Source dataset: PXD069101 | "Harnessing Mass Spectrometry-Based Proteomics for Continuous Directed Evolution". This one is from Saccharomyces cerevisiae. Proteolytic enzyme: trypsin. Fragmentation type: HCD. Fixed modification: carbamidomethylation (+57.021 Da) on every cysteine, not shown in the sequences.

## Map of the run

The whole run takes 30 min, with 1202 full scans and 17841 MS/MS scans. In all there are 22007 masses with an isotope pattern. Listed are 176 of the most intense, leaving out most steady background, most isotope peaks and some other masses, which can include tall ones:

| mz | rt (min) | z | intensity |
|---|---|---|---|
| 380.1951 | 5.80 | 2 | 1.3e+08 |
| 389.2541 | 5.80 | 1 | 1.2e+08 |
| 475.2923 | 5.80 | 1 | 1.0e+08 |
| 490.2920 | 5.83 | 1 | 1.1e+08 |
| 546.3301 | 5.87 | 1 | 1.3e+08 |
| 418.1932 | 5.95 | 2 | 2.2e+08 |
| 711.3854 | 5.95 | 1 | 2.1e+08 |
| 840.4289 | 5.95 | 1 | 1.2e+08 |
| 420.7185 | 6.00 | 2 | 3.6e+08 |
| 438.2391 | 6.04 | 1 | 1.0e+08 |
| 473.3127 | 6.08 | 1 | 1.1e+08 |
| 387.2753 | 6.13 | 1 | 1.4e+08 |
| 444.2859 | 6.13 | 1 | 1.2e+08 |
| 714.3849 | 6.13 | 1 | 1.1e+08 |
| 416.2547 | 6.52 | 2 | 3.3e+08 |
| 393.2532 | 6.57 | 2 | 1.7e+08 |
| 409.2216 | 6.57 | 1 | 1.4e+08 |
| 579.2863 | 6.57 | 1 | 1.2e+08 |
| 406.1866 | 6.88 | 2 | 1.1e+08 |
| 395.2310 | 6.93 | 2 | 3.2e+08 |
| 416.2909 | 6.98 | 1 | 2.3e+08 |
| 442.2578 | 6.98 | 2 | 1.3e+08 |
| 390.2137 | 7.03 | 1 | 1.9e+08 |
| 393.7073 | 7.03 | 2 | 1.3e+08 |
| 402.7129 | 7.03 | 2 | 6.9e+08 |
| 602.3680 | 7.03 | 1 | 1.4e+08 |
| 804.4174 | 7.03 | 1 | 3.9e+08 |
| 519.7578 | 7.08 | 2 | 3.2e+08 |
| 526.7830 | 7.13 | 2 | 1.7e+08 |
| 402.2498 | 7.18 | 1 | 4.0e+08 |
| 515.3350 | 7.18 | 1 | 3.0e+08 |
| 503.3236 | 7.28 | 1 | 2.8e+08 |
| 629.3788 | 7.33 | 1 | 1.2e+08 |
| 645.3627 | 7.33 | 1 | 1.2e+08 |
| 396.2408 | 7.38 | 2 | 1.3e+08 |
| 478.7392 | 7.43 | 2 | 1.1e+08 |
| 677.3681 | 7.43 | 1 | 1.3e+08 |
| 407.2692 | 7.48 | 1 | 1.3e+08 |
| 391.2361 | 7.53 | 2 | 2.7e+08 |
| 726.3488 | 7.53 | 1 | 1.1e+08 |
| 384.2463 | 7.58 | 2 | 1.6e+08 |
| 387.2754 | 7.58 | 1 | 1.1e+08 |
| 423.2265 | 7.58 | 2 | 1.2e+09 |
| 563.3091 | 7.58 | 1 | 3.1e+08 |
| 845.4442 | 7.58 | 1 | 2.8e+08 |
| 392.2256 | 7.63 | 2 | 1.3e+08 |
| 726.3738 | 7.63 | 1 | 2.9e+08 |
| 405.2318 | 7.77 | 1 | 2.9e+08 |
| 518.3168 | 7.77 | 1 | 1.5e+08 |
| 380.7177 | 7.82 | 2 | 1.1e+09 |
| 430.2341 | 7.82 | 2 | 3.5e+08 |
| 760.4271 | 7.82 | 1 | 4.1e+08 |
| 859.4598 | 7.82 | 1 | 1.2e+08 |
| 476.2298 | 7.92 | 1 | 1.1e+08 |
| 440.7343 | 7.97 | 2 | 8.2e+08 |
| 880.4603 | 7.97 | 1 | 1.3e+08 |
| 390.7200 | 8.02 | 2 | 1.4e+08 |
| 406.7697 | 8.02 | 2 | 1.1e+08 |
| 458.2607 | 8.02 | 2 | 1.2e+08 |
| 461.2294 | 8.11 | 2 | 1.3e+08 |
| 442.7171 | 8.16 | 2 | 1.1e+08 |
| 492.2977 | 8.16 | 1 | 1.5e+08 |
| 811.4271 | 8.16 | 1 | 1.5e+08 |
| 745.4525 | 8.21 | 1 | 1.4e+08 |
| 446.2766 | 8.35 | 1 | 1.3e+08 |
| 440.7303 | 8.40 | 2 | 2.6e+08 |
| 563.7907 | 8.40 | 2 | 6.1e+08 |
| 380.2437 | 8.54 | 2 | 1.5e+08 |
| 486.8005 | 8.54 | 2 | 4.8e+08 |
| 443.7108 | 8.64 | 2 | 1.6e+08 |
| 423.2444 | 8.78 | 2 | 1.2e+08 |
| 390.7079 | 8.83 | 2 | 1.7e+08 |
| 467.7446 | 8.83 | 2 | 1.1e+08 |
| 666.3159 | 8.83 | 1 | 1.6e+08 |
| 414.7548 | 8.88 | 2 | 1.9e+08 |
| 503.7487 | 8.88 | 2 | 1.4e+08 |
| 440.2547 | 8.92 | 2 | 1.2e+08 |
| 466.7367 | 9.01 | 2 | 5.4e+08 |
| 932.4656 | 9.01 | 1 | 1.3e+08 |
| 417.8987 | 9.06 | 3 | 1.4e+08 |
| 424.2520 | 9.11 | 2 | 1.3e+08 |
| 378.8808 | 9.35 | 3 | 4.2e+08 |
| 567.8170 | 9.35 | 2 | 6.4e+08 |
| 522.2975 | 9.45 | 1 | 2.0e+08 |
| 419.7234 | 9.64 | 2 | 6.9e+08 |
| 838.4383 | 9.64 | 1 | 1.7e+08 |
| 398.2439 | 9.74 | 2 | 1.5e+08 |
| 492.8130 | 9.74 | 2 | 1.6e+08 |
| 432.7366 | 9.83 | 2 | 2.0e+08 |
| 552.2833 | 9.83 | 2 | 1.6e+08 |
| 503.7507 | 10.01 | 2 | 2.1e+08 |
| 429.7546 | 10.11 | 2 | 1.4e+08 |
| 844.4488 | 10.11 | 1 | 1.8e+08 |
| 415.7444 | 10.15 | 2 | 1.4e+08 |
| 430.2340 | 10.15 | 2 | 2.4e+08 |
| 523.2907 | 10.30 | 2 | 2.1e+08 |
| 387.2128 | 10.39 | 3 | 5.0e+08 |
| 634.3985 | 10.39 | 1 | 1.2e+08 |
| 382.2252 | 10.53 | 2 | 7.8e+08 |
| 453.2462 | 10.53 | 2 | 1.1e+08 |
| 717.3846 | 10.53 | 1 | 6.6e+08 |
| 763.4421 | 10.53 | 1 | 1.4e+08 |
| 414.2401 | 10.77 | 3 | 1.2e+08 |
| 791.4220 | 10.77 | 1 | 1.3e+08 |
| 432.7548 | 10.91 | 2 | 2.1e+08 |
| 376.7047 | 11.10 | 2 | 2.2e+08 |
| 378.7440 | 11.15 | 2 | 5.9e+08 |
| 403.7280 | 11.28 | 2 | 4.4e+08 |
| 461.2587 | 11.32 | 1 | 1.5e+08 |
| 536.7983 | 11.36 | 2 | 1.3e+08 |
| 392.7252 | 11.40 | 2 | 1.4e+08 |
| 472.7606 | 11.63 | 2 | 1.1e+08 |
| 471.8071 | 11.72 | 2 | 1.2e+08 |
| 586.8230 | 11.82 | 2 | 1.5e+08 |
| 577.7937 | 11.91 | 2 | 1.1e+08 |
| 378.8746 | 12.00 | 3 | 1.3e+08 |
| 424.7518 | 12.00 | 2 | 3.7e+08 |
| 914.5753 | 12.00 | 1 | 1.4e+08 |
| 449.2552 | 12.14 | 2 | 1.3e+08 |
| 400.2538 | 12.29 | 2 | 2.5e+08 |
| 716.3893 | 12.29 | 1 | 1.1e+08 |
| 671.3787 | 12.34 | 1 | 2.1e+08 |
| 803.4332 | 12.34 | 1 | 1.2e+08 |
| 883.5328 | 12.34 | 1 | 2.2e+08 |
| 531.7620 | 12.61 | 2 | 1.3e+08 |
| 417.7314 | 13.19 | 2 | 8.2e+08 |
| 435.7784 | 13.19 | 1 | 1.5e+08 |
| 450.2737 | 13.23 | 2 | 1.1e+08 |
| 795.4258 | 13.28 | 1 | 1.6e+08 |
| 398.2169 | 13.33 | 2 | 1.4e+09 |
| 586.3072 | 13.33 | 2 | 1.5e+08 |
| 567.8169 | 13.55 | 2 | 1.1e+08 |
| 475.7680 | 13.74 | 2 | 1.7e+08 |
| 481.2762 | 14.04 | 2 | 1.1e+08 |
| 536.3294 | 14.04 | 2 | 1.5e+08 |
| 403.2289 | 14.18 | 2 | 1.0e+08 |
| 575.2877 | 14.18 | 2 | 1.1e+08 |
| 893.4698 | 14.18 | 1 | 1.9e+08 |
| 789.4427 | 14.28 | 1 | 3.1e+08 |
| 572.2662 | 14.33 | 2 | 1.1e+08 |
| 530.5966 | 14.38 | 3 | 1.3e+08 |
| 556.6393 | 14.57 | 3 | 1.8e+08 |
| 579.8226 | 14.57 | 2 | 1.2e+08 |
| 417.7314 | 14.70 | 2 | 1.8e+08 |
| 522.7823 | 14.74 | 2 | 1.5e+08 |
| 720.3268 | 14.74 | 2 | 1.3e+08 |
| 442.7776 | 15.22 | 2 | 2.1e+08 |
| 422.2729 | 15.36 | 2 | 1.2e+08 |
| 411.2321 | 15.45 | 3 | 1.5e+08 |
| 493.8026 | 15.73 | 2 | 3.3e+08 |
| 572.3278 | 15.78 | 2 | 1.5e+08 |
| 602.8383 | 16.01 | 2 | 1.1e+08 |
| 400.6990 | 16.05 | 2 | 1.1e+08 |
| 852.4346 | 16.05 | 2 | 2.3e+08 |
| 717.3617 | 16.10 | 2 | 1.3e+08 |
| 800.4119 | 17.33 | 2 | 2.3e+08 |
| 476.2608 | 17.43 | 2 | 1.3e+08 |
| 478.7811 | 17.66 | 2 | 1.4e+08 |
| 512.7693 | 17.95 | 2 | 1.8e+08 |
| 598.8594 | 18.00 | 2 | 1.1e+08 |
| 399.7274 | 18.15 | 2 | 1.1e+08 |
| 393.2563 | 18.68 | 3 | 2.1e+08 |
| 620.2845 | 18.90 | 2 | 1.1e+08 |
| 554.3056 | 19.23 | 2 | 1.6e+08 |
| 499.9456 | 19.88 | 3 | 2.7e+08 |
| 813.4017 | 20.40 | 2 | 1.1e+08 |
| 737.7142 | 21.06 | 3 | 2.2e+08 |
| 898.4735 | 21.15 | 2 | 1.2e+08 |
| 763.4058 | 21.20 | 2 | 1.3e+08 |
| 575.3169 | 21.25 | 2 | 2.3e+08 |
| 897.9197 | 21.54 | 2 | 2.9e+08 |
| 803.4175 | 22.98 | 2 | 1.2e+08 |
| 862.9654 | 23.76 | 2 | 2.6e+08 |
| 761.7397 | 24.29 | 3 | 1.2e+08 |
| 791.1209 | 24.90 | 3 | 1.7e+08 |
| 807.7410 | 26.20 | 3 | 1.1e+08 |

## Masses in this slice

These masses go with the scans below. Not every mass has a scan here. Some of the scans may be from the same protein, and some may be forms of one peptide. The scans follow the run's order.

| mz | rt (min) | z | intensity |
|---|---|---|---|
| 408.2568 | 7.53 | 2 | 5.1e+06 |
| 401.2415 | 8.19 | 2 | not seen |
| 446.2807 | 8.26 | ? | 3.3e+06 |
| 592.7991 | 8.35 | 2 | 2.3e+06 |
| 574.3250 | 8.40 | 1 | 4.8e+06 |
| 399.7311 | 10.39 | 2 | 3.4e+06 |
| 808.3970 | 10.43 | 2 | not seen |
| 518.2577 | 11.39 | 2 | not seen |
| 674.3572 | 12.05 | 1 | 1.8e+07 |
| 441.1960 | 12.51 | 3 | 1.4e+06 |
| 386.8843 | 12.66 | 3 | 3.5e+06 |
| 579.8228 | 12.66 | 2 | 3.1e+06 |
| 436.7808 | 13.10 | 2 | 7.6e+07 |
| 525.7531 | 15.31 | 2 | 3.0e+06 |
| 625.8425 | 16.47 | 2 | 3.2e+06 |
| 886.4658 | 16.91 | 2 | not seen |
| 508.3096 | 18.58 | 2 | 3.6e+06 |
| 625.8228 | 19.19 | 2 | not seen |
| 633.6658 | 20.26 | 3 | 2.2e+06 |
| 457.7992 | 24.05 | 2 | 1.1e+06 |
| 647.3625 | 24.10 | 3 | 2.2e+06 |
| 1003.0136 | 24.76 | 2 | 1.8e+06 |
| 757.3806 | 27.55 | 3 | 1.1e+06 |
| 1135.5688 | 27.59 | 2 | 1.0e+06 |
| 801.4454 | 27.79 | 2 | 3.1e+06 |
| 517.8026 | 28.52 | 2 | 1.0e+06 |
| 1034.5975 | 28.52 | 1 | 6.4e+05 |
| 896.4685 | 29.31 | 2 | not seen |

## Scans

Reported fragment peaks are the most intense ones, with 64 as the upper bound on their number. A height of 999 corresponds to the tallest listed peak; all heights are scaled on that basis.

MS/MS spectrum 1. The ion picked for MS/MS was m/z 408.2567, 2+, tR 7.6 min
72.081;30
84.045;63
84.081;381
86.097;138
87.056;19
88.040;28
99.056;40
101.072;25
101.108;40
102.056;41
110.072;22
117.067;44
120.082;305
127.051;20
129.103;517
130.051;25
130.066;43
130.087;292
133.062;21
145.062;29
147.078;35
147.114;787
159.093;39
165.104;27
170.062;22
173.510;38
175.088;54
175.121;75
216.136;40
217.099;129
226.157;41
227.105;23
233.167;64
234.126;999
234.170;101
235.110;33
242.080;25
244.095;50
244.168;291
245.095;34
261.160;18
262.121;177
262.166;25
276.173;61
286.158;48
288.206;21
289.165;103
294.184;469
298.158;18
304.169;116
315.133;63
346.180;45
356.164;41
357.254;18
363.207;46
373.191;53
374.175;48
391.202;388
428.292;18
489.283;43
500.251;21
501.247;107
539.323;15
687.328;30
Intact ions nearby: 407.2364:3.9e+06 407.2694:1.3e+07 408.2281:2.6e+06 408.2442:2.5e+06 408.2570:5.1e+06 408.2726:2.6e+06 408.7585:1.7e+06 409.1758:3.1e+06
Fragment matches: none
Possible peptides: unidentified

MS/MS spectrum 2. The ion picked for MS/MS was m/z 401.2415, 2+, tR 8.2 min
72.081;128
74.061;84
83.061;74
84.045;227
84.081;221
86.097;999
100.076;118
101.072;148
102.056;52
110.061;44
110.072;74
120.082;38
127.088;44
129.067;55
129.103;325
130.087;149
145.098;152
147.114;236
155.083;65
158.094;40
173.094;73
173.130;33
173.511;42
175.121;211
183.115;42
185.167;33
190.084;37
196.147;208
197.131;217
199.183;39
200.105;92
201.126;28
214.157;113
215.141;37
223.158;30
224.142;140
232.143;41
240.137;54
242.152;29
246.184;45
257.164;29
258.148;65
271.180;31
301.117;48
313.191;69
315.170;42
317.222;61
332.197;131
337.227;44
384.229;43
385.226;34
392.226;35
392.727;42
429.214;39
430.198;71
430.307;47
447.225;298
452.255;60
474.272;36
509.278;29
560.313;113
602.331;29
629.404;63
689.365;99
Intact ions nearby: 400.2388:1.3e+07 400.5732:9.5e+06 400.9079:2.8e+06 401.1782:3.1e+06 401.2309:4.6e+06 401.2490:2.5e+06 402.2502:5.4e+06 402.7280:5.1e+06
Fragment matches: y1-H2O+ = 129.103; y1+ = 147.114; imm. K-NH3 = 84.081; y1-NH3+ = 130.087; y3+ = 332.197; b3-NH3+ = 240.137; p-NH3++ = 392.727; y3-NH3+ = 315.170; b2-NH3+ = 183.115; p-H2O++ = 392.226; y6+ = 602.331; b3+ = 257.164; y2-NH3+ = 201.126
Possible peptides:
* KAGRGNAK [60%]
* another sequence or form [40%]
Source protein: Protein SQS1 (SQS1, P53866), if the peptide is right

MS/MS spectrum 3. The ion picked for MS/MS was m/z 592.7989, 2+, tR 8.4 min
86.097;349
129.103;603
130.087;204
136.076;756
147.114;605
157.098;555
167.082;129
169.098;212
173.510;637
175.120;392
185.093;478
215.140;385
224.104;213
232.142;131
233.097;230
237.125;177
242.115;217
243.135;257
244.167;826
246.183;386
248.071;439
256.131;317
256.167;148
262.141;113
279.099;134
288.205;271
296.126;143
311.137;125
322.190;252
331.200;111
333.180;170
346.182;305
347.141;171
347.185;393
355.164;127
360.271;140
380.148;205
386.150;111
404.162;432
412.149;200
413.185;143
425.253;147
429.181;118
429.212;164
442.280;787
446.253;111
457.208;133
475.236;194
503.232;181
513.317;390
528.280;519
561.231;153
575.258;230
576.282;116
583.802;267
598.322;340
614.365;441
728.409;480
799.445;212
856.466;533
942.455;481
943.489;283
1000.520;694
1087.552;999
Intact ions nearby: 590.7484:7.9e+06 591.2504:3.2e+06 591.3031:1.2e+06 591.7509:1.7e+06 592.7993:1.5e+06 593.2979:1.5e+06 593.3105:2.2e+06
Fragment matches: y2+ = 244.167; y1+ = 147.114; y1-H2O+ = 129.103; y9+ = 942.455; a2+ = 215.140; imm. L/I = 86.097; y5+ = 598.322; b2+ = 243.135; y1-NH3+ = 130.087
Possible peptides:
* LEGSEAPQEPK [75%]
* another sequence or form [25%]
Source protein: Glutamate--tRNA ligase, cytoplasmic (GUS1, P46655), if the peptide is right

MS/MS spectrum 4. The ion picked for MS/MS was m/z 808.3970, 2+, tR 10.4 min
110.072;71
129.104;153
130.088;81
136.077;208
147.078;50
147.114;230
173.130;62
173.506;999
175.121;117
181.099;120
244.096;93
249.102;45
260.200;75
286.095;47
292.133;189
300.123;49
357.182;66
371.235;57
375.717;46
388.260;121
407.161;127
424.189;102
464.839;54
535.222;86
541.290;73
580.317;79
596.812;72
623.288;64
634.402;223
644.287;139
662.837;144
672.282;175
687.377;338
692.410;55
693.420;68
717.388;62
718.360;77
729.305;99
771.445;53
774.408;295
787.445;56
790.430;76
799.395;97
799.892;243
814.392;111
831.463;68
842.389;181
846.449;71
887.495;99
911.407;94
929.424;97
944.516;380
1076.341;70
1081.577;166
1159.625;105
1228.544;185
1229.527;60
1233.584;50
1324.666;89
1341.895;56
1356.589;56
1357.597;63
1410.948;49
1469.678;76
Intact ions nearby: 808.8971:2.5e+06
Fragment matches: y9+ = 944.516; y6+ = 687.377; y7+ = 774.408; p-NH3++ = 799.892; y1+ = 147.114; imm. Y = 136.077; b2+ = 292.133; b11+ = 1228.544; b7+ = 842.389; b5+ = 672.282; y10+ = 1081.577; y1-H2O+ = 129.104; y12++ = 662.837; a5+ = 644.287; b3+ = 407.161; y3+ = 388.260; a7+ = 814.392; b6+ = 729.305; y8+ = 887.495; p-H2O++ = 799.395; b8+ = 929.424; b8-H2O+ = 911.407; int. QD = 244.096; y12+ = 1324.666; b4+ = 535.222; y1-NH3+ = 130.088; y13-NH3++ = 718.360; b13+ = 1469.678; y2+ = 260.200; y10++ = 541.290; y11-NH3++ = 596.812; imm. H = 110.072; int. DQI = 357.182; b12+ isotope = 1357.597; y3-NH3+ = 371.235; b12+ = 1356.589; int. PSD = 300.123
Possible peptides:
* YQDQHGISPSDQIK [99%]
Source protein: Adenosylmethionine-8-amino-7-oxononanoate aminotransferase (BIO3, P50277)

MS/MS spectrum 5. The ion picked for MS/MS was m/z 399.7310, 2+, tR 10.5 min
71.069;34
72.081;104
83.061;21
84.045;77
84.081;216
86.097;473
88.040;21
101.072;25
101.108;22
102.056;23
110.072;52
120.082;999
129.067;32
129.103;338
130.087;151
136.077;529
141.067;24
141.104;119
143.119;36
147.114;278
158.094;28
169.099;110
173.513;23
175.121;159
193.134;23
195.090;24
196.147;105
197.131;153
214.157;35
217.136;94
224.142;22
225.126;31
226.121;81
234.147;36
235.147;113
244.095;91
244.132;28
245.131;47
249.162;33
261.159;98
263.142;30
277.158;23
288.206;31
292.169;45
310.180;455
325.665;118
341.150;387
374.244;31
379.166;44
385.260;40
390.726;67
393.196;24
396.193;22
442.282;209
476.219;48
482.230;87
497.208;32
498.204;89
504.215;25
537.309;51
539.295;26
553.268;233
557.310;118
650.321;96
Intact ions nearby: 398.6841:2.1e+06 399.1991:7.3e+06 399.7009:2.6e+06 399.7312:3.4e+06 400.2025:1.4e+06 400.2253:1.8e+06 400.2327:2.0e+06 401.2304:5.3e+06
Fragment matches: imm. L/I = 86.097; y4+ = 442.282; y1+ = 175.121; y5+ = 557.310; imm. Q-NH3 = 84.045; p-H2O++ = 390.726; y3+ = 385.260; a2+ = 214.157; y2+ = 288.206; b2-NH3+ = 225.126; y1-NH3+ = 158.094; y5-H2O+ = 539.295; a1+ = 101.072; b4-H2O+ = 396.193; b2-H2O+ = 224.142; imm. D = 88.040
Possible peptides:
* QLDGPLR [99%]
Source protein: Reduced viability upon starvation protein 161 (RVS161, P25343)

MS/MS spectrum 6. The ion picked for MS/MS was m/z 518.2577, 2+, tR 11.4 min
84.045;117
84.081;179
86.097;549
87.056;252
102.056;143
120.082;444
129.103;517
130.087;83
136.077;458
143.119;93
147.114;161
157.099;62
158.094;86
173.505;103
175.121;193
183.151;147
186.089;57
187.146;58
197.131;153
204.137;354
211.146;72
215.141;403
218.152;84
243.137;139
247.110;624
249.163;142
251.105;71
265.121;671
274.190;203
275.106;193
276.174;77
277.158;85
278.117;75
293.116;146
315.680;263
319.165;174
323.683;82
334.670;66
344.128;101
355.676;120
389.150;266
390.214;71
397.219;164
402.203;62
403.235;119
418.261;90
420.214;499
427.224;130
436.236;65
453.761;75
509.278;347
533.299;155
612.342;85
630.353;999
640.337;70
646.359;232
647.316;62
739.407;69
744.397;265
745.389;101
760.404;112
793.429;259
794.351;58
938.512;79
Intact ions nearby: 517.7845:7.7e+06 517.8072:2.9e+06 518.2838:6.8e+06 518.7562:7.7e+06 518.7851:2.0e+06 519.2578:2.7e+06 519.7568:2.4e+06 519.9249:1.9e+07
Fragment matches: none
Possible peptides: unidentified

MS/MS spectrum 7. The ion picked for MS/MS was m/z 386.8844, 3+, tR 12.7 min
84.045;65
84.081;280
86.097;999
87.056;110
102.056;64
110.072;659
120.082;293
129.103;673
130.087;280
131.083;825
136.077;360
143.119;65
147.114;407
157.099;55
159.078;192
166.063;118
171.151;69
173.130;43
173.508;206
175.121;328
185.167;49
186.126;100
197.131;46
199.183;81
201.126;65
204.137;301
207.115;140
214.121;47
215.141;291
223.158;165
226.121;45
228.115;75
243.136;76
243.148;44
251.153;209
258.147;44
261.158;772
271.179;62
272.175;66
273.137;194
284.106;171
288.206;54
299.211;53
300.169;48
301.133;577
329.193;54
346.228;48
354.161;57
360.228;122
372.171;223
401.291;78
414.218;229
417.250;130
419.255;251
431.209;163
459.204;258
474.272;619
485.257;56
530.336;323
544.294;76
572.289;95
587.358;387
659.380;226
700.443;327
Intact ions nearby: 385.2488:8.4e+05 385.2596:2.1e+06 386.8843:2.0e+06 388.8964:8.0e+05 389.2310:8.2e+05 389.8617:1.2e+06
Fragment matches: imm. L/I = 86.097; y3++ = 131.083; y3+ = 261.158; y1-H2O+ = 129.103; imm. H = 110.072; y6+ = 474.272; int. YH = 301.133; y1+ = 147.114; y7+ = 587.358; imm. Y = 136.077; y8+ = 700.443; y2+ = 204.137; y1-NH3+ = 130.087; imm. K-NH3 = 84.081; b4+ = 459.204; y9++ = 419.255; int. YHL = 414.218; int. AYH = 372.171; int. HL = 251.153; int. YH-CO = 273.137; b2+ = 159.078; int. HL-CO = 223.158; a4+ = 431.209; y5+ = 417.250; y4+ = 360.228; y2-H2O+ = 186.126; b5+ = 572.289; a5+ = 544.294; int. AYHL = 485.257; int. GV = 157.099; int. GGV = 214.121; y3-H2O+ = 243.148
Possible peptides:
* SAYHLIGGVGGK [99%]
Source protein: Protein transport protein SEC24 (SEC24, P40482)

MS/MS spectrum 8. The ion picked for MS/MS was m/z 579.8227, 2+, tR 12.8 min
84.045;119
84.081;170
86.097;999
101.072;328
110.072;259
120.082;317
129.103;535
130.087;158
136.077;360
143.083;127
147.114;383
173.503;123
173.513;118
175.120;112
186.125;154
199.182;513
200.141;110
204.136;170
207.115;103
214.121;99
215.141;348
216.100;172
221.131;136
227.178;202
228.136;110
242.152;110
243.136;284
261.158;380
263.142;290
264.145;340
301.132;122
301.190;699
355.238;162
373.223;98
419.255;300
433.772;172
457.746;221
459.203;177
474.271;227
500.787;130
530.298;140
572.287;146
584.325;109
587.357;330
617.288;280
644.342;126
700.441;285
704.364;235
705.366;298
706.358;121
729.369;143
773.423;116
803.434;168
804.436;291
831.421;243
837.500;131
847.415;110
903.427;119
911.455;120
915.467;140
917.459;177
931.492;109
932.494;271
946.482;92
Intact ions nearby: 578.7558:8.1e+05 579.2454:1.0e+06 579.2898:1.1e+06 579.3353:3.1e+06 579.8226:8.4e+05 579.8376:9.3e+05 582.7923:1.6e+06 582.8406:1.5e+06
The same neutral mass as scan 7, in a different charge state and at about the same time. The peaks in common include that scan's b5+, y1+, y2+, y3+, y6+, y7+, y8+ and y9++.
Fragment matches: imm. L/I = 86.097; y1-H2O+ = 129.103; y1+ = 147.114; y3+ = 261.158; imm. Y = 136.077; y7+ = 587.357; y9++ = 419.255; y8+ = 700.441; imm. H = 110.072; y6+ = 474.271; b4+ = 459.203; imm. K-NH3 = 84.081; y2+ = 204.136; y1-NH3+ = 130.087; y2-H2O+ = 186.125; b5+ = 572.287; y9+ = 837.500; y10++ = 500.787; int. IGG = 228.136; int. GGV = 214.121
Possible peptides:
* SAYHLIGGVGGK [99%]
Source protein: Protein transport protein SEC24 (SEC24, P40482)
Looks chimeric with: LLQVSQVENK (2+, m/z 579.34): b2+ = 227.178; b3+ = 355.238; y6+ = 704.364; y7+ = 803.434; y8+ = 931.492

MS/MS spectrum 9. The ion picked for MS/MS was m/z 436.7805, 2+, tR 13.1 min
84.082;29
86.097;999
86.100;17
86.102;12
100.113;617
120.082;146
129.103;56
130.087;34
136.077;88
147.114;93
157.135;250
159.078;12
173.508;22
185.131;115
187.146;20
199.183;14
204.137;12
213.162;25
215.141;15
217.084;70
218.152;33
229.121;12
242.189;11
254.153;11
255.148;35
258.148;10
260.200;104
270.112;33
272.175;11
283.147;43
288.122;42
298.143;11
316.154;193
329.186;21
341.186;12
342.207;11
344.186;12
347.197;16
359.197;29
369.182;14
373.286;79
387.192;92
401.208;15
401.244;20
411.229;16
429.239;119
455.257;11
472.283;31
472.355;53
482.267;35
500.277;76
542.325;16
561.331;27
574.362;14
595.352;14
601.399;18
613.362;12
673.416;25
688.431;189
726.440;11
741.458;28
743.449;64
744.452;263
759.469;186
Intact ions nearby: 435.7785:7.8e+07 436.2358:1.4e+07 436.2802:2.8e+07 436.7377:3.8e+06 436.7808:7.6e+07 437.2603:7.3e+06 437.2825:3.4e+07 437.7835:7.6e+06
Fragment matches: imm. L/I = 86.097; y6+ = 744.452; y2+ = 260.200; y1+ = 147.114; b3+ = 387.192; y3+ = 373.286; b4+ = 500.277; y1-H2O+ = 129.103; b4-H2O+ = 482.267; y1-NH3+ = 130.087; a4+ = 472.283; imm. K-NH3 = 84.082; a3+ = 359.197; b3-H2O+ = 369.182; b5-H2O+ = 595.352; b5+ = 613.362; y2-H2O+ = 242.189; b2+ = 258.148
Possible peptides:
* KEELLLK [98%]
Source protein: Mediator of RNA polymerase II transcription subunit 15 (GAL11, P19659)

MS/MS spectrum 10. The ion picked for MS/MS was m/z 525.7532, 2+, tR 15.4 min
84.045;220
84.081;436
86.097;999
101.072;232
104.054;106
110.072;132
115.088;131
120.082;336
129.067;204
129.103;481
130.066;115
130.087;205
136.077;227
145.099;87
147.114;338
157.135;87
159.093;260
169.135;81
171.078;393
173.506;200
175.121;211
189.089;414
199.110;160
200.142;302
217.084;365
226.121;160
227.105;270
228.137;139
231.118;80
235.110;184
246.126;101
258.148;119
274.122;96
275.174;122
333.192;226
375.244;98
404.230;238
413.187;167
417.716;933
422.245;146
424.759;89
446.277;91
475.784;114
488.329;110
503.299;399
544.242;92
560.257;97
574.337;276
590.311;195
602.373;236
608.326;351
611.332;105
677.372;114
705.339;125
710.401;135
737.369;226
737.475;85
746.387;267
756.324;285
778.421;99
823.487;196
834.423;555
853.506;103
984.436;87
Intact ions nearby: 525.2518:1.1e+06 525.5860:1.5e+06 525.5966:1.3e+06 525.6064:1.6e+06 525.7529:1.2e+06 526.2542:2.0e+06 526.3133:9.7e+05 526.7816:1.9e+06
Fragment matches: y6++ = 417.716; y6+ = 834.423; y1-H2O+ = 129.103; imm. K-NH3 = 84.081; a2+ = 189.089; b2+ = 217.084; y4+ = 608.326; y1+ = 147.114; imm. F = 120.082; imm. W = 159.093; imm. Q = 101.072; y5+ = 737.369; imm. E-H2O = 84.045; y1-NH3+ = 130.087; y4-H2O+ = 590.311; int. PEW = 413.187; y3+ = 422.245; y2+ = 275.174; y2-NH3+ = 258.148; int. PEWF = 560.257
Possible peptides:
* TDPEWFQK [99%]
Source protein: Adenosylmethionine-8-amino-7-oxononanoate aminotransferase (BIO3, P50277)

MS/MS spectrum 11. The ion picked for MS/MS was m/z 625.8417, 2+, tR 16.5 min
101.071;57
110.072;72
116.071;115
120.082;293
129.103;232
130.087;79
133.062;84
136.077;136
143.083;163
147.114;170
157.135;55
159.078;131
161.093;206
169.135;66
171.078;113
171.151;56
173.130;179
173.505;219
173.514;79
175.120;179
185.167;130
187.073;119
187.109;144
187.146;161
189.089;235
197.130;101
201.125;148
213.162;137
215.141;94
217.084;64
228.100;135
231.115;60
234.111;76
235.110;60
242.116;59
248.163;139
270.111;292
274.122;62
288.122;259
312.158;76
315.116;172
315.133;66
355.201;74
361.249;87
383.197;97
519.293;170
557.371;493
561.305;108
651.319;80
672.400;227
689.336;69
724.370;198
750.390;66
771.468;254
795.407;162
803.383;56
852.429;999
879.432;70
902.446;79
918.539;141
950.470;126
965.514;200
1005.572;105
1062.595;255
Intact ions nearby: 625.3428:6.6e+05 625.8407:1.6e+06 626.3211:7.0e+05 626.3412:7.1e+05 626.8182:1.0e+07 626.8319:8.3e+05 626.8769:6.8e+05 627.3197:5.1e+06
Fragment matches: y5+ = 557.371; imm. F = 120.082; y10+ = 1062.595; y7+ = 771.468; b2+ = 189.089; y1-H2O+ = 129.103; y6+ = 672.400; a2+ = 161.093; y1+ = 147.114; y8+ = 918.539; y2+ = 248.163; b3-H2O+ = 228.100; b2-H2O+ = 171.078; y9+ = 1005.572; y3+ = 361.249; y1-NH3+ = 130.087; int. VDP = 312.158; b4-H2O+ = 315.133
Possible peptides:
* STGSFVDPVITK [99%]
Source protein: CAAX prenyl protease 1 (STE24, P47154)

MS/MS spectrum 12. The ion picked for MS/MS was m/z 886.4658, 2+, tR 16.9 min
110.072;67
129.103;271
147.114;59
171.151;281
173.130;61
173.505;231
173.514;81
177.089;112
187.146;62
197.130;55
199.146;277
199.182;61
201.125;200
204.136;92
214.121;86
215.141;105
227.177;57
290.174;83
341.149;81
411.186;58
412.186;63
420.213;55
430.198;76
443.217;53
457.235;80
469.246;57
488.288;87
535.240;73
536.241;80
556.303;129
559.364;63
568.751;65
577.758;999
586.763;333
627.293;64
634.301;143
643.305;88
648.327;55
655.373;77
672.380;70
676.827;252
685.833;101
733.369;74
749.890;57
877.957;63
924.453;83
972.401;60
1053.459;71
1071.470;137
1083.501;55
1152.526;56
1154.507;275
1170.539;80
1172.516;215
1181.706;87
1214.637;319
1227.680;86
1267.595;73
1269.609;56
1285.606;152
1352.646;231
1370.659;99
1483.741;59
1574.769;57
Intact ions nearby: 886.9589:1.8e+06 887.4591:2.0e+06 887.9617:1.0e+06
Fragment matches: y11+ = 1214.637; y1-H2O+ = 129.103; y2+ = 204.136; b2+ = 214.121; b4+ = 430.198; y5+ = 535.240; p-NH3++ = 877.957; b4-H2O+ = 412.186; y1+ = 147.114; y6+ = 648.327; y4+ = 420.213
Possible peptides:
* VNSEKPINEILDSEGK [90%]
Source protein: Twinfilin-1 (TWF1, P53250)

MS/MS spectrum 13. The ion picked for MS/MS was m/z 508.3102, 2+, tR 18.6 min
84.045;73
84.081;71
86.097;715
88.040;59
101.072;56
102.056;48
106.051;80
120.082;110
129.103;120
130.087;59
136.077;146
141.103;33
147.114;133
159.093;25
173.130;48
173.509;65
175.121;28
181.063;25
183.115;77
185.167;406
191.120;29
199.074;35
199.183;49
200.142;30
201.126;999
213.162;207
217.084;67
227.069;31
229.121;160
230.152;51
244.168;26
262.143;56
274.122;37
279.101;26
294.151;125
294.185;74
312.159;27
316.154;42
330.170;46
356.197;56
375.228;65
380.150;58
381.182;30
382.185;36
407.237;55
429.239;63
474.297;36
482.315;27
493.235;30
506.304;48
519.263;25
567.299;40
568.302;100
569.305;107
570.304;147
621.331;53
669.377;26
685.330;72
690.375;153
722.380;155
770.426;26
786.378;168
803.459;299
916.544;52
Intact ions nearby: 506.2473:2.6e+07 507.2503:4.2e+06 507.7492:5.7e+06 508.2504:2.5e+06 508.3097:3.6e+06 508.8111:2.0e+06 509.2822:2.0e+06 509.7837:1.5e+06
Fragment matches: imm. L/I = 86.097; a2+ = 185.167; y7+ = 803.459; b2+ = 213.162; y6+ = 690.375; y1+ = 147.114; y1-H2O+ = 129.103; imm. E-H2O = 84.045; imm. K-NH3 = 84.081; y3+ = 375.228; int. LSEV = 429.239; y1-NH3+ = 130.087; imm. D = 88.040; y2+ = 262.143; y8+ = 916.544; imm. E = 102.056; int. LSE = 330.170; int. SEV = 316.154; y4+ = 474.297; int. LSE-H2O = 312.159
Possible peptides:
* VLLSEVIDK [99%]
Source protein: DNA-directed RNA polymerase I subunit RPA190 (RPA190, P10964)

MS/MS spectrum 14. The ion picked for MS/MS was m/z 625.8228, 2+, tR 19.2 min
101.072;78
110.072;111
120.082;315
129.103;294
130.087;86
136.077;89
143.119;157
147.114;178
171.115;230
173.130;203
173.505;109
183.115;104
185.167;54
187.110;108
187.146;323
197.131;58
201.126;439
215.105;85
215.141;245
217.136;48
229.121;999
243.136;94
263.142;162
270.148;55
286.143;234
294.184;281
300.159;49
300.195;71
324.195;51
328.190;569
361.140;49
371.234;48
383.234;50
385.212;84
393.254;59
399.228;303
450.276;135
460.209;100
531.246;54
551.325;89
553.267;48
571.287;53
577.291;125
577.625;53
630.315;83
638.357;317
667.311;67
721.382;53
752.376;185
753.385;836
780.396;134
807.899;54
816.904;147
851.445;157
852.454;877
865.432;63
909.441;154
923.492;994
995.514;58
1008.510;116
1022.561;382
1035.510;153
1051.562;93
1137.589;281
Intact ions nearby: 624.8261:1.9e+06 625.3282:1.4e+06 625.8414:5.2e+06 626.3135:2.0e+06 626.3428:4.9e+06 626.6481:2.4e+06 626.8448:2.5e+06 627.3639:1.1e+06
Fragment matches: imm. F = 120.082; y1-H2O+ = 129.103; a2+ = 215.141; y1+ = 147.114; y8+ = 909.441; y7+ = 780.396; y9+ = 1008.510; b2+ = 243.136; y1-NH3+ = 130.087; y6+ = 667.311; b3-H2O+ = 324.195; y5+ = 553.267
Possible peptides:
* ELVELNGFSDK [90%]
Source protein: Protein arginine N-methyltransferase 1 (HMT1, P38074)

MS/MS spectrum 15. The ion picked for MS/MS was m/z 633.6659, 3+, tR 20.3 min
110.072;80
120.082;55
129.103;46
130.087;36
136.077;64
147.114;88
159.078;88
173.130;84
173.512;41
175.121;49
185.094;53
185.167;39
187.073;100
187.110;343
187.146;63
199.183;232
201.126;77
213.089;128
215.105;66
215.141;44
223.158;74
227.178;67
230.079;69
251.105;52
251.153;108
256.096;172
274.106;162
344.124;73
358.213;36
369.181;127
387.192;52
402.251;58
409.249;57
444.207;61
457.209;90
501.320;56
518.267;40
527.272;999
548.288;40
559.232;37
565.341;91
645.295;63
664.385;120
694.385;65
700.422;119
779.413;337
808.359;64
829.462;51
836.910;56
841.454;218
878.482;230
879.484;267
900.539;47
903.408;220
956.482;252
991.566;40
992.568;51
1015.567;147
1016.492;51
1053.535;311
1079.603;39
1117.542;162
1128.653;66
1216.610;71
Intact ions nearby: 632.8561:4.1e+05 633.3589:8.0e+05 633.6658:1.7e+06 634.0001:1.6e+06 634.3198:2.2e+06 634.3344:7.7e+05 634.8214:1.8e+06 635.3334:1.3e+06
Fragment matches: a2+ = 199.183; y8+ = 903.408; y10+ = 1117.542; y1+ = 147.114; imm. H = 110.072; y11+ = 1216.610; b2+ = 227.178; y3+ = 444.207; y15++ = 836.910; y9+ = 1016.492; y1-H2O+ = 129.103; y4+ = 559.232; y1-NH3+ = 130.087
Possible peptides:
* IINDNLVTIGSSLDHCK [99%]
Source protein: Dihydroxyacetone kinase 1 (DAK1, P54838)
Looks chimeric with: DVPDFEGVYVK (2+, m/z 634.32): b2+ = 215.105; y3+ = 409.249; y5+ = 565.341; y6+ = 694.385; y7+ = 841.454; y8+ = 956.482; y9+ = 1053.535

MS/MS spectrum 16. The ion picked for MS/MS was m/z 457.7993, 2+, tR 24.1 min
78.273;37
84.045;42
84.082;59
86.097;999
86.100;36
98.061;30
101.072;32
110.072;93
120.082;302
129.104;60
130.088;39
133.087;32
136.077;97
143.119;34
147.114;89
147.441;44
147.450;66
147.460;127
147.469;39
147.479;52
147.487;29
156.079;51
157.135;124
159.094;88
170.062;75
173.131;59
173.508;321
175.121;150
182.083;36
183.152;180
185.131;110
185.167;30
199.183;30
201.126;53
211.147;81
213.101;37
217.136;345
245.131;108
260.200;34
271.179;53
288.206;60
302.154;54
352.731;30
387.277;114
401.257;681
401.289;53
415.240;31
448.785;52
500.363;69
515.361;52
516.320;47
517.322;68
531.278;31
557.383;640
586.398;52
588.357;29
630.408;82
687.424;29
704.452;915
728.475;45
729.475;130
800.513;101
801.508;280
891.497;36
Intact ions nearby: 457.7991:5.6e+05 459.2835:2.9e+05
Fragment matches: imm. L/I = 86.097; y6+ = 704.452; y7++ = 401.257; y5+ = 557.383; int. PF-CO = 217.136; imm. F = 120.082; y7+ = 801.508; a2+ = 183.152; y1+ = 175.121; y3+ = 387.277; int. PF = 245.131; b2+ = 211.147; y4+ = 500.363; y2+ = 288.206; int. PFG = 302.154; y2-NH3+ = 271.179; b4+ = 415.240; y6++ = 352.731; y6-NH3+ = 687.424
Possible peptides:
* LPFGLVIR [99%]
Source protein: Protein transport protein SEC24 (SEC24, P40482)

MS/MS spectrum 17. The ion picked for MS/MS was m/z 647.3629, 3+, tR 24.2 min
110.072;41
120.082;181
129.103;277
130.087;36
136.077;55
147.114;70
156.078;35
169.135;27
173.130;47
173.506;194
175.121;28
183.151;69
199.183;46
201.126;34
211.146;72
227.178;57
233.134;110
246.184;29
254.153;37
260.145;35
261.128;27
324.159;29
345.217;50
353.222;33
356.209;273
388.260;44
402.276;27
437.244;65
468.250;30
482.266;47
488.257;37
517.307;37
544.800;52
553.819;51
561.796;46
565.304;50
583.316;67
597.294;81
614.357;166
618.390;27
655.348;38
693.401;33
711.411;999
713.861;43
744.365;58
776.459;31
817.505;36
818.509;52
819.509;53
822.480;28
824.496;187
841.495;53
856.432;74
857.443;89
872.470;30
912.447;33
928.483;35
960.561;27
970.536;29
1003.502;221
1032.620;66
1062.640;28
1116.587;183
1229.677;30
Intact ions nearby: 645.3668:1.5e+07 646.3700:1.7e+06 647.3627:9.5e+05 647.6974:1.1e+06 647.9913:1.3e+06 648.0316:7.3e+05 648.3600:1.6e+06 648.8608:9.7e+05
Fragment matches: y6+ = 711.411; y1-H2O+ = 129.103; y6++ = 356.209; b9+ = 1003.502; y7+ = 824.496; b10+ = 1116.587; imm. F = 120.082; y5+ = 614.357; int. PGVVED = 597.294; b8+ = 856.432; int. LP = 211.146; y1+ = 147.114; int. LP-CO = 183.151; int. LPPE = 437.244; int. IL = 227.178; int. PPEIQ = 565.304; int. PGVVE = 482.266; int. IL-CO = 199.183; y3+ = 388.260; b12-NH3++ = 655.348; int. PGV = 254.153; y4+ = 517.307; y1-NH3+ = 130.087; b2+ = 260.145; int. PGVV = 353.222; y6-H2O+ = 693.401; int. PEIQ = 468.250; b11+ = 1229.677; int. PPE = 324.159; p++ = 970.536
Possible peptides:
* MKPGVVEDFILPPEIQK [99%]
Source protein: Glutamine-dependent NAD(+) synthetase (QNS1, P38795)

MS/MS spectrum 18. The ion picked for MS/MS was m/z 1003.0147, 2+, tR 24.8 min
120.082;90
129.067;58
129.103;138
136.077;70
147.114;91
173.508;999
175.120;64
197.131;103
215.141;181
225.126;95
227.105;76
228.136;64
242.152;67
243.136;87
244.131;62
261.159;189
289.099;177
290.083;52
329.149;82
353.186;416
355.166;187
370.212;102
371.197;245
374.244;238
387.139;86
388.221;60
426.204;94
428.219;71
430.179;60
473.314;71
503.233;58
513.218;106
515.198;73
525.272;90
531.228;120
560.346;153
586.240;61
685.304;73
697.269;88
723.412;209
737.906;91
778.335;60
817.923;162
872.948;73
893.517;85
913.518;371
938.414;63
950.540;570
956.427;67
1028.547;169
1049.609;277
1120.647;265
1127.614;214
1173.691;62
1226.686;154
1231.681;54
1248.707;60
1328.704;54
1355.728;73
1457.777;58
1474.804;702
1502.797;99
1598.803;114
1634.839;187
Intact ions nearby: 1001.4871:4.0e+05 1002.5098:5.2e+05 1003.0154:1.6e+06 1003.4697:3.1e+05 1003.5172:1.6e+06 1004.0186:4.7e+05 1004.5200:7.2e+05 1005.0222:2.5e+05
Fragment matches: y14+ = 1474.804; y9+ = 950.540; b3-H2O+ = 353.186; y10+ = 1049.609; y11+ = 1120.647; b3+ = 371.197; y3+ = 374.244; y6+ = 723.412; y2+ = 261.159; int. PEQ = 355.166; y15+ = 1634.839; a2+ = 215.141; int. QC = 289.099; y15++ = 817.923; y5+ = 560.346; y1-H2O+ = 129.103; b4+ = 531.228; b4-H2O+ = 513.218; b2-H2O+ = 225.126; int. PEQA = 426.204; y14++ = 737.906; y1+ = 147.114; int. PEQAV = 525.272; b2+ = 243.136; int. CPE = 387.139; y8+ = 893.517; int. EQA = 329.149; int. PE = 227.105; y16-H2O++ = 872.948; int. QCPE = 515.198; int. EQAV = 428.219; y4+ = 473.314; imm. Y = 136.077; b8+ = 956.427; int. IQ = 242.152; int. LN = 228.136; b8-H2O+ = 938.414; y2-NH3+ = 244.131; y12+ = 1248.707; y14-NH3+ = 1457.777; a4+ = 503.233; y12-NH3+ = 1231.681
Possible peptides:
* EIQCPEQAVGGIYSVLNK [99%]
Source protein: Elongation factor 2 (EFT1, P32324)

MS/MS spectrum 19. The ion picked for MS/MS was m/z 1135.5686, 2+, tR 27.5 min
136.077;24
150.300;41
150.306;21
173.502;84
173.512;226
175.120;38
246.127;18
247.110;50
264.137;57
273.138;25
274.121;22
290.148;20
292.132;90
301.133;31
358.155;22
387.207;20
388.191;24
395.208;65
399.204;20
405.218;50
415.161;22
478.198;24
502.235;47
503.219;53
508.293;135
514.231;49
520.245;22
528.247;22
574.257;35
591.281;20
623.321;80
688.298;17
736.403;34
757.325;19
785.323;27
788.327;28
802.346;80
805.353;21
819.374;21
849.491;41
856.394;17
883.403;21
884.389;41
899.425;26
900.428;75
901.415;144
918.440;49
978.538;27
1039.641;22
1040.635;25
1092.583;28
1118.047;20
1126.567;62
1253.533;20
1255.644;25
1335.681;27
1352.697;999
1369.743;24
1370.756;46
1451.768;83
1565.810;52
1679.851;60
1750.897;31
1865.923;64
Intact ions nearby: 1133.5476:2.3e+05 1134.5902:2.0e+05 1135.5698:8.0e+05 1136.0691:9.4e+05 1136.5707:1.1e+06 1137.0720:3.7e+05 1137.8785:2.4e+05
Fragment matches: y11+ = 1352.697; b8-NH3+ = 901.415; y4+ = 508.293; b2+ = 292.132; y12+ = 1451.768; y5+ = 623.321; b7-NH3+ = 802.346; b8-H2O+ = 900.428; y3+ = 395.208; y16+ = 1865.923; p-H2O++ = 1126.567; y14+ = 1679.851; a2+ = 264.137; b4-NH3+ = 503.219; y13+ = 1565.810; b3+ = 405.218; b8+ = 918.440; b4-H2O+ = 502.235; y7+ = 849.491; y1+ = 175.120; b5-NH3+ = 574.257; y6+ = 736.403; y15+ = 1750.897; y9+ = 1092.583; y8+ = 978.538; y11-NH3+ = 1335.681; y10+ = 1255.644; imm. Y = 136.077; b3-NH3+ = 388.191; b2-H2O+ = 274.121; int. DANN = 415.161; b4+ = 520.245; b7+ = 819.374; b3-H2O+ = 387.207; int. ANNV = 399.204; b5+ = 591.281; b6-NH3+ = 688.298
Possible peptides:
* QYIDANNVPYNELLDLGYR [99%]
Source protein: Phosphoadenosine phosphosulfate reductase (MET16, P18408)

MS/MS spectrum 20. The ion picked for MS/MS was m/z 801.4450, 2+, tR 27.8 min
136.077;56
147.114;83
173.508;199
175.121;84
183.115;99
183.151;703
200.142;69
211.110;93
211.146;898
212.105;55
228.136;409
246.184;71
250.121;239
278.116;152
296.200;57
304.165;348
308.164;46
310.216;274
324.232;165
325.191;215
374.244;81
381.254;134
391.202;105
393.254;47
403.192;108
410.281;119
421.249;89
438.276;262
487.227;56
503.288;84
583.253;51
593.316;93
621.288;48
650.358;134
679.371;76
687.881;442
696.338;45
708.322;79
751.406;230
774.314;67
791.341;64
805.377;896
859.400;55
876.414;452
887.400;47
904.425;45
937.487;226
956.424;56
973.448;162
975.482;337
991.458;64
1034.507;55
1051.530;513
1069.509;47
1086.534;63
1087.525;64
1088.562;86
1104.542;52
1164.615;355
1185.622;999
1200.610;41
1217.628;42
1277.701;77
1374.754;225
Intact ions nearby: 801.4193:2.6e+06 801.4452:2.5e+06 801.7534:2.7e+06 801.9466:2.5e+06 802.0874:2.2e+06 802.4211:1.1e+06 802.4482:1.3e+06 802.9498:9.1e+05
Fragment matches: y8+ = 1051.530; y11++ = 687.881; b2+ = 228.136; y9+ = 1164.615; b4+ = 438.276; y6+ = 751.406; y7+ = 937.487; y11+ = 1374.754; b3+ = 325.191; int. PLI = 324.232; y5+ = 650.358; a4+ = 410.281; b2-NH3+ = 211.110; b4-NH3+ = 421.249; y4+ = 503.288; y1+ = 147.114; y3+ = 374.244; y10+ = 1277.701; y11-NH3++ = 679.371; y2+ = 246.184; a2+ = 200.142; y8-NH3+ = 1034.507; b3-NH3+ = 308.164
Possible peptides:
* INPLINWTFEQVK [99%]
Source protein: Phosphoadenosine phosphosulfate reductase (MET16, P18408)
Looks chimeric with: NYINDNGLSLIPLVAPSTTDER (3+, m/z 801.42): y1+ = 175.121; b2+ = 278.116; y2+ = 304.165; b3+ = 391.202; y5+ = 621.288; y6+ = 708.322; b7+ = 791.341; y7+ = 805.377; y8+ = 876.414; b8+ = 904.425; y9+ = 975.482; b9+ = 991.458; y10+ = 1088.562; b10+ = 1104.542; y11+ = 1185.622; b11+ = 1217.628

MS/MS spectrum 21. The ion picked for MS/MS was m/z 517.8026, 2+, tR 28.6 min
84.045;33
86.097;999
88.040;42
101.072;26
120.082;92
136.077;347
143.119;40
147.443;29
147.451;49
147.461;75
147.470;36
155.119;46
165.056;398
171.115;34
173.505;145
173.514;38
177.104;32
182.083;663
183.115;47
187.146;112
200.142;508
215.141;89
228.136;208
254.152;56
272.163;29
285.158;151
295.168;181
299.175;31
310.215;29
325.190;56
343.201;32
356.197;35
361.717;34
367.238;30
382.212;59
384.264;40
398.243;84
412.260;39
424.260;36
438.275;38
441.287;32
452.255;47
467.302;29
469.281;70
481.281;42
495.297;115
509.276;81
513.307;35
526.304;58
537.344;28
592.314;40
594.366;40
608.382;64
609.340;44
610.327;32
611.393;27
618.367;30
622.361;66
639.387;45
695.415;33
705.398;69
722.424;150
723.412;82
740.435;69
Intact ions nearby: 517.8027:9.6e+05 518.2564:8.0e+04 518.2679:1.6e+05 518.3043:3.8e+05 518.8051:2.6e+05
Fragment matches: imm. L/I = 86.097; y1+ = 182.083; a2+ = 200.142; imm. Y = 136.077; b2+ = 228.136; y2+ = 295.168; b3+ = 285.158; b8-H2O+ = 722.424; int. LT-CO = 187.146; int. LT = 215.141; b4+ = 398.243; b8-NH3+ = 723.412; b6-NH3+ = 509.276; b5+ = 469.281; b8+ = 740.435; b7-NH3+ = 622.361; b6+ = 526.304; int. GLT-H2O = 254.152; b5-NH3+ = 452.255; b7+ = 639.387; int. IG-CO = 143.119; int. IG = 171.115; a5+ = 441.287; int. AGLT = 343.201; int. GLAG = 299.175; int. GLT = 272.163; a7+ = 611.393
Possible peptides:
* NIGLAGLTLY [99%]
Source protein: Phosphoserine aminotransferase (SER1, P33330)

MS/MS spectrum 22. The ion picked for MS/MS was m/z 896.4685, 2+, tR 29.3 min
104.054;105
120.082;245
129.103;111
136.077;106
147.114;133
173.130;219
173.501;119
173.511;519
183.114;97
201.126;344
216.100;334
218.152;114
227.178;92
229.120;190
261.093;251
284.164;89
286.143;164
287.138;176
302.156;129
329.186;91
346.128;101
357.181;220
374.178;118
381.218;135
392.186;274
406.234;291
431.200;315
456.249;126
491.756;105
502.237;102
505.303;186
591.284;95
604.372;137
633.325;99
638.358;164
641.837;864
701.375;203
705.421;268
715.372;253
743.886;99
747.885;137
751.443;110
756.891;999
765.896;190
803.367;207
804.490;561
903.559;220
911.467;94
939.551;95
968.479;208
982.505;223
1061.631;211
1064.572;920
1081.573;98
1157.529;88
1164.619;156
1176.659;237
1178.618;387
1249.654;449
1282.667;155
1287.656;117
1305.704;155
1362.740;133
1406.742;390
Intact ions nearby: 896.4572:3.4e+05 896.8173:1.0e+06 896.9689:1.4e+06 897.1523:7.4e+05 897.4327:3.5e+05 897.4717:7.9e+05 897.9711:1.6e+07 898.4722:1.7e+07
Fragment matches: y12+ = 1406.742; y2-NH3+ = 201.126; b2+ = 216.100; imm. F = 120.082; b3+ = 287.138; y1+ = 147.114; y2+ = 218.152; y1-H2O+ = 129.103
Possible peptides:
* NTAVDQFQELSDLLAK [35%]
* another sequence or form [65%]
Source protein: Superoxide dismutase [Mn], mitochondrial (SOD2, P00447), if the peptide is right

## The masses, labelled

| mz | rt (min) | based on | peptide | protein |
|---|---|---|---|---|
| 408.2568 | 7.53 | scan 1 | unlabelled | - |
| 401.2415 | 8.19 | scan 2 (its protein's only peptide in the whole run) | KAGRGNAK (uncertain) | SQS1, if the peptide is right (rests on one peptide) |
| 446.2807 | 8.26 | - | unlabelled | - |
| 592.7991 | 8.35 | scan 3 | LEGSEAPQEPK (uncertain) | GUS1, if the peptide is right |
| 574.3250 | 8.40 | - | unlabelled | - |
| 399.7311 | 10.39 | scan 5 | QLDGPLR | RVS161 |
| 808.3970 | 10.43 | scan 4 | YQDQHGISPSDQIK | BIO3 |
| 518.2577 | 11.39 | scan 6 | unlabelled | - |
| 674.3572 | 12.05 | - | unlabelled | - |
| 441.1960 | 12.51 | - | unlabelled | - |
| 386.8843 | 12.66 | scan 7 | SAYHLIGGVGGK | SEC24 |
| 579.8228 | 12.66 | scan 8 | SAYHLIGGVGGK | SEC24 |
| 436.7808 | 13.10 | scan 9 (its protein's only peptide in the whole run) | KEELLLK | GAL11 (rests on one peptide) |
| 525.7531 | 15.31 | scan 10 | TDPEWFQK | BIO3 |
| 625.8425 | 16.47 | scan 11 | STGSFVDPVITK | STE24 |
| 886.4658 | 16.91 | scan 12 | VNSEKPINEILDSEGK | TWF1 |
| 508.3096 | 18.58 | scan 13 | VLLSEVIDK | RPA190 |
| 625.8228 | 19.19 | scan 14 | ELVELNGFSDK | HMT1 |
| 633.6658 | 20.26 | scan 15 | IINDNLVTIGSSLDHCK | DAK1 |
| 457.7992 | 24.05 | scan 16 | LPFGLVIR | SEC24 |
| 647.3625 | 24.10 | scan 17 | MKPGVVEDFILPPEIQK | QNS1 |
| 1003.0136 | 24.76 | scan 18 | EIQCPEQAVGGIYSVLNK | EFT1 |
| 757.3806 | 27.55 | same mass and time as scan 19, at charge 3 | QYIDANNVPYNELLDLGYR | MET16 |
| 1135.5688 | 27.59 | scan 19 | QYIDANNVPYNELLDLGYR | MET16 |
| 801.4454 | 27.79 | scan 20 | INPLINWTFEQVK | MET16 |
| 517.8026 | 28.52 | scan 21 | NIGLAGLTLY | SER1 |
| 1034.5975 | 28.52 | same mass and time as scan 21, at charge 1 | NIGLAGLTLY | SER1 |
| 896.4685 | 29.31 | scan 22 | NTAVDQFQELSDLLAK (only a guess) | SOD2, if the peptide is right |

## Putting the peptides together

- Scans 4 and 10: 2 peptides of Adenosylmethionine-8-amino-7-oxononanoate aminotransferase (BIO3, P50277). These scans cover residues 291-304 and 424-431 of its 480 residues.
- Scans 7, 8 and 16: 2 peptides of Protein transport protein SEC24 (SEC24, P40482). These scans cover residues 201-208 and 430-441 of its 926 residues.
- Scans 19 and 20: 2 peptides of Phosphoadenosine phosphosulfate reductase (MET16, P18408). These scans cover residues 184-215 of its 261 residues.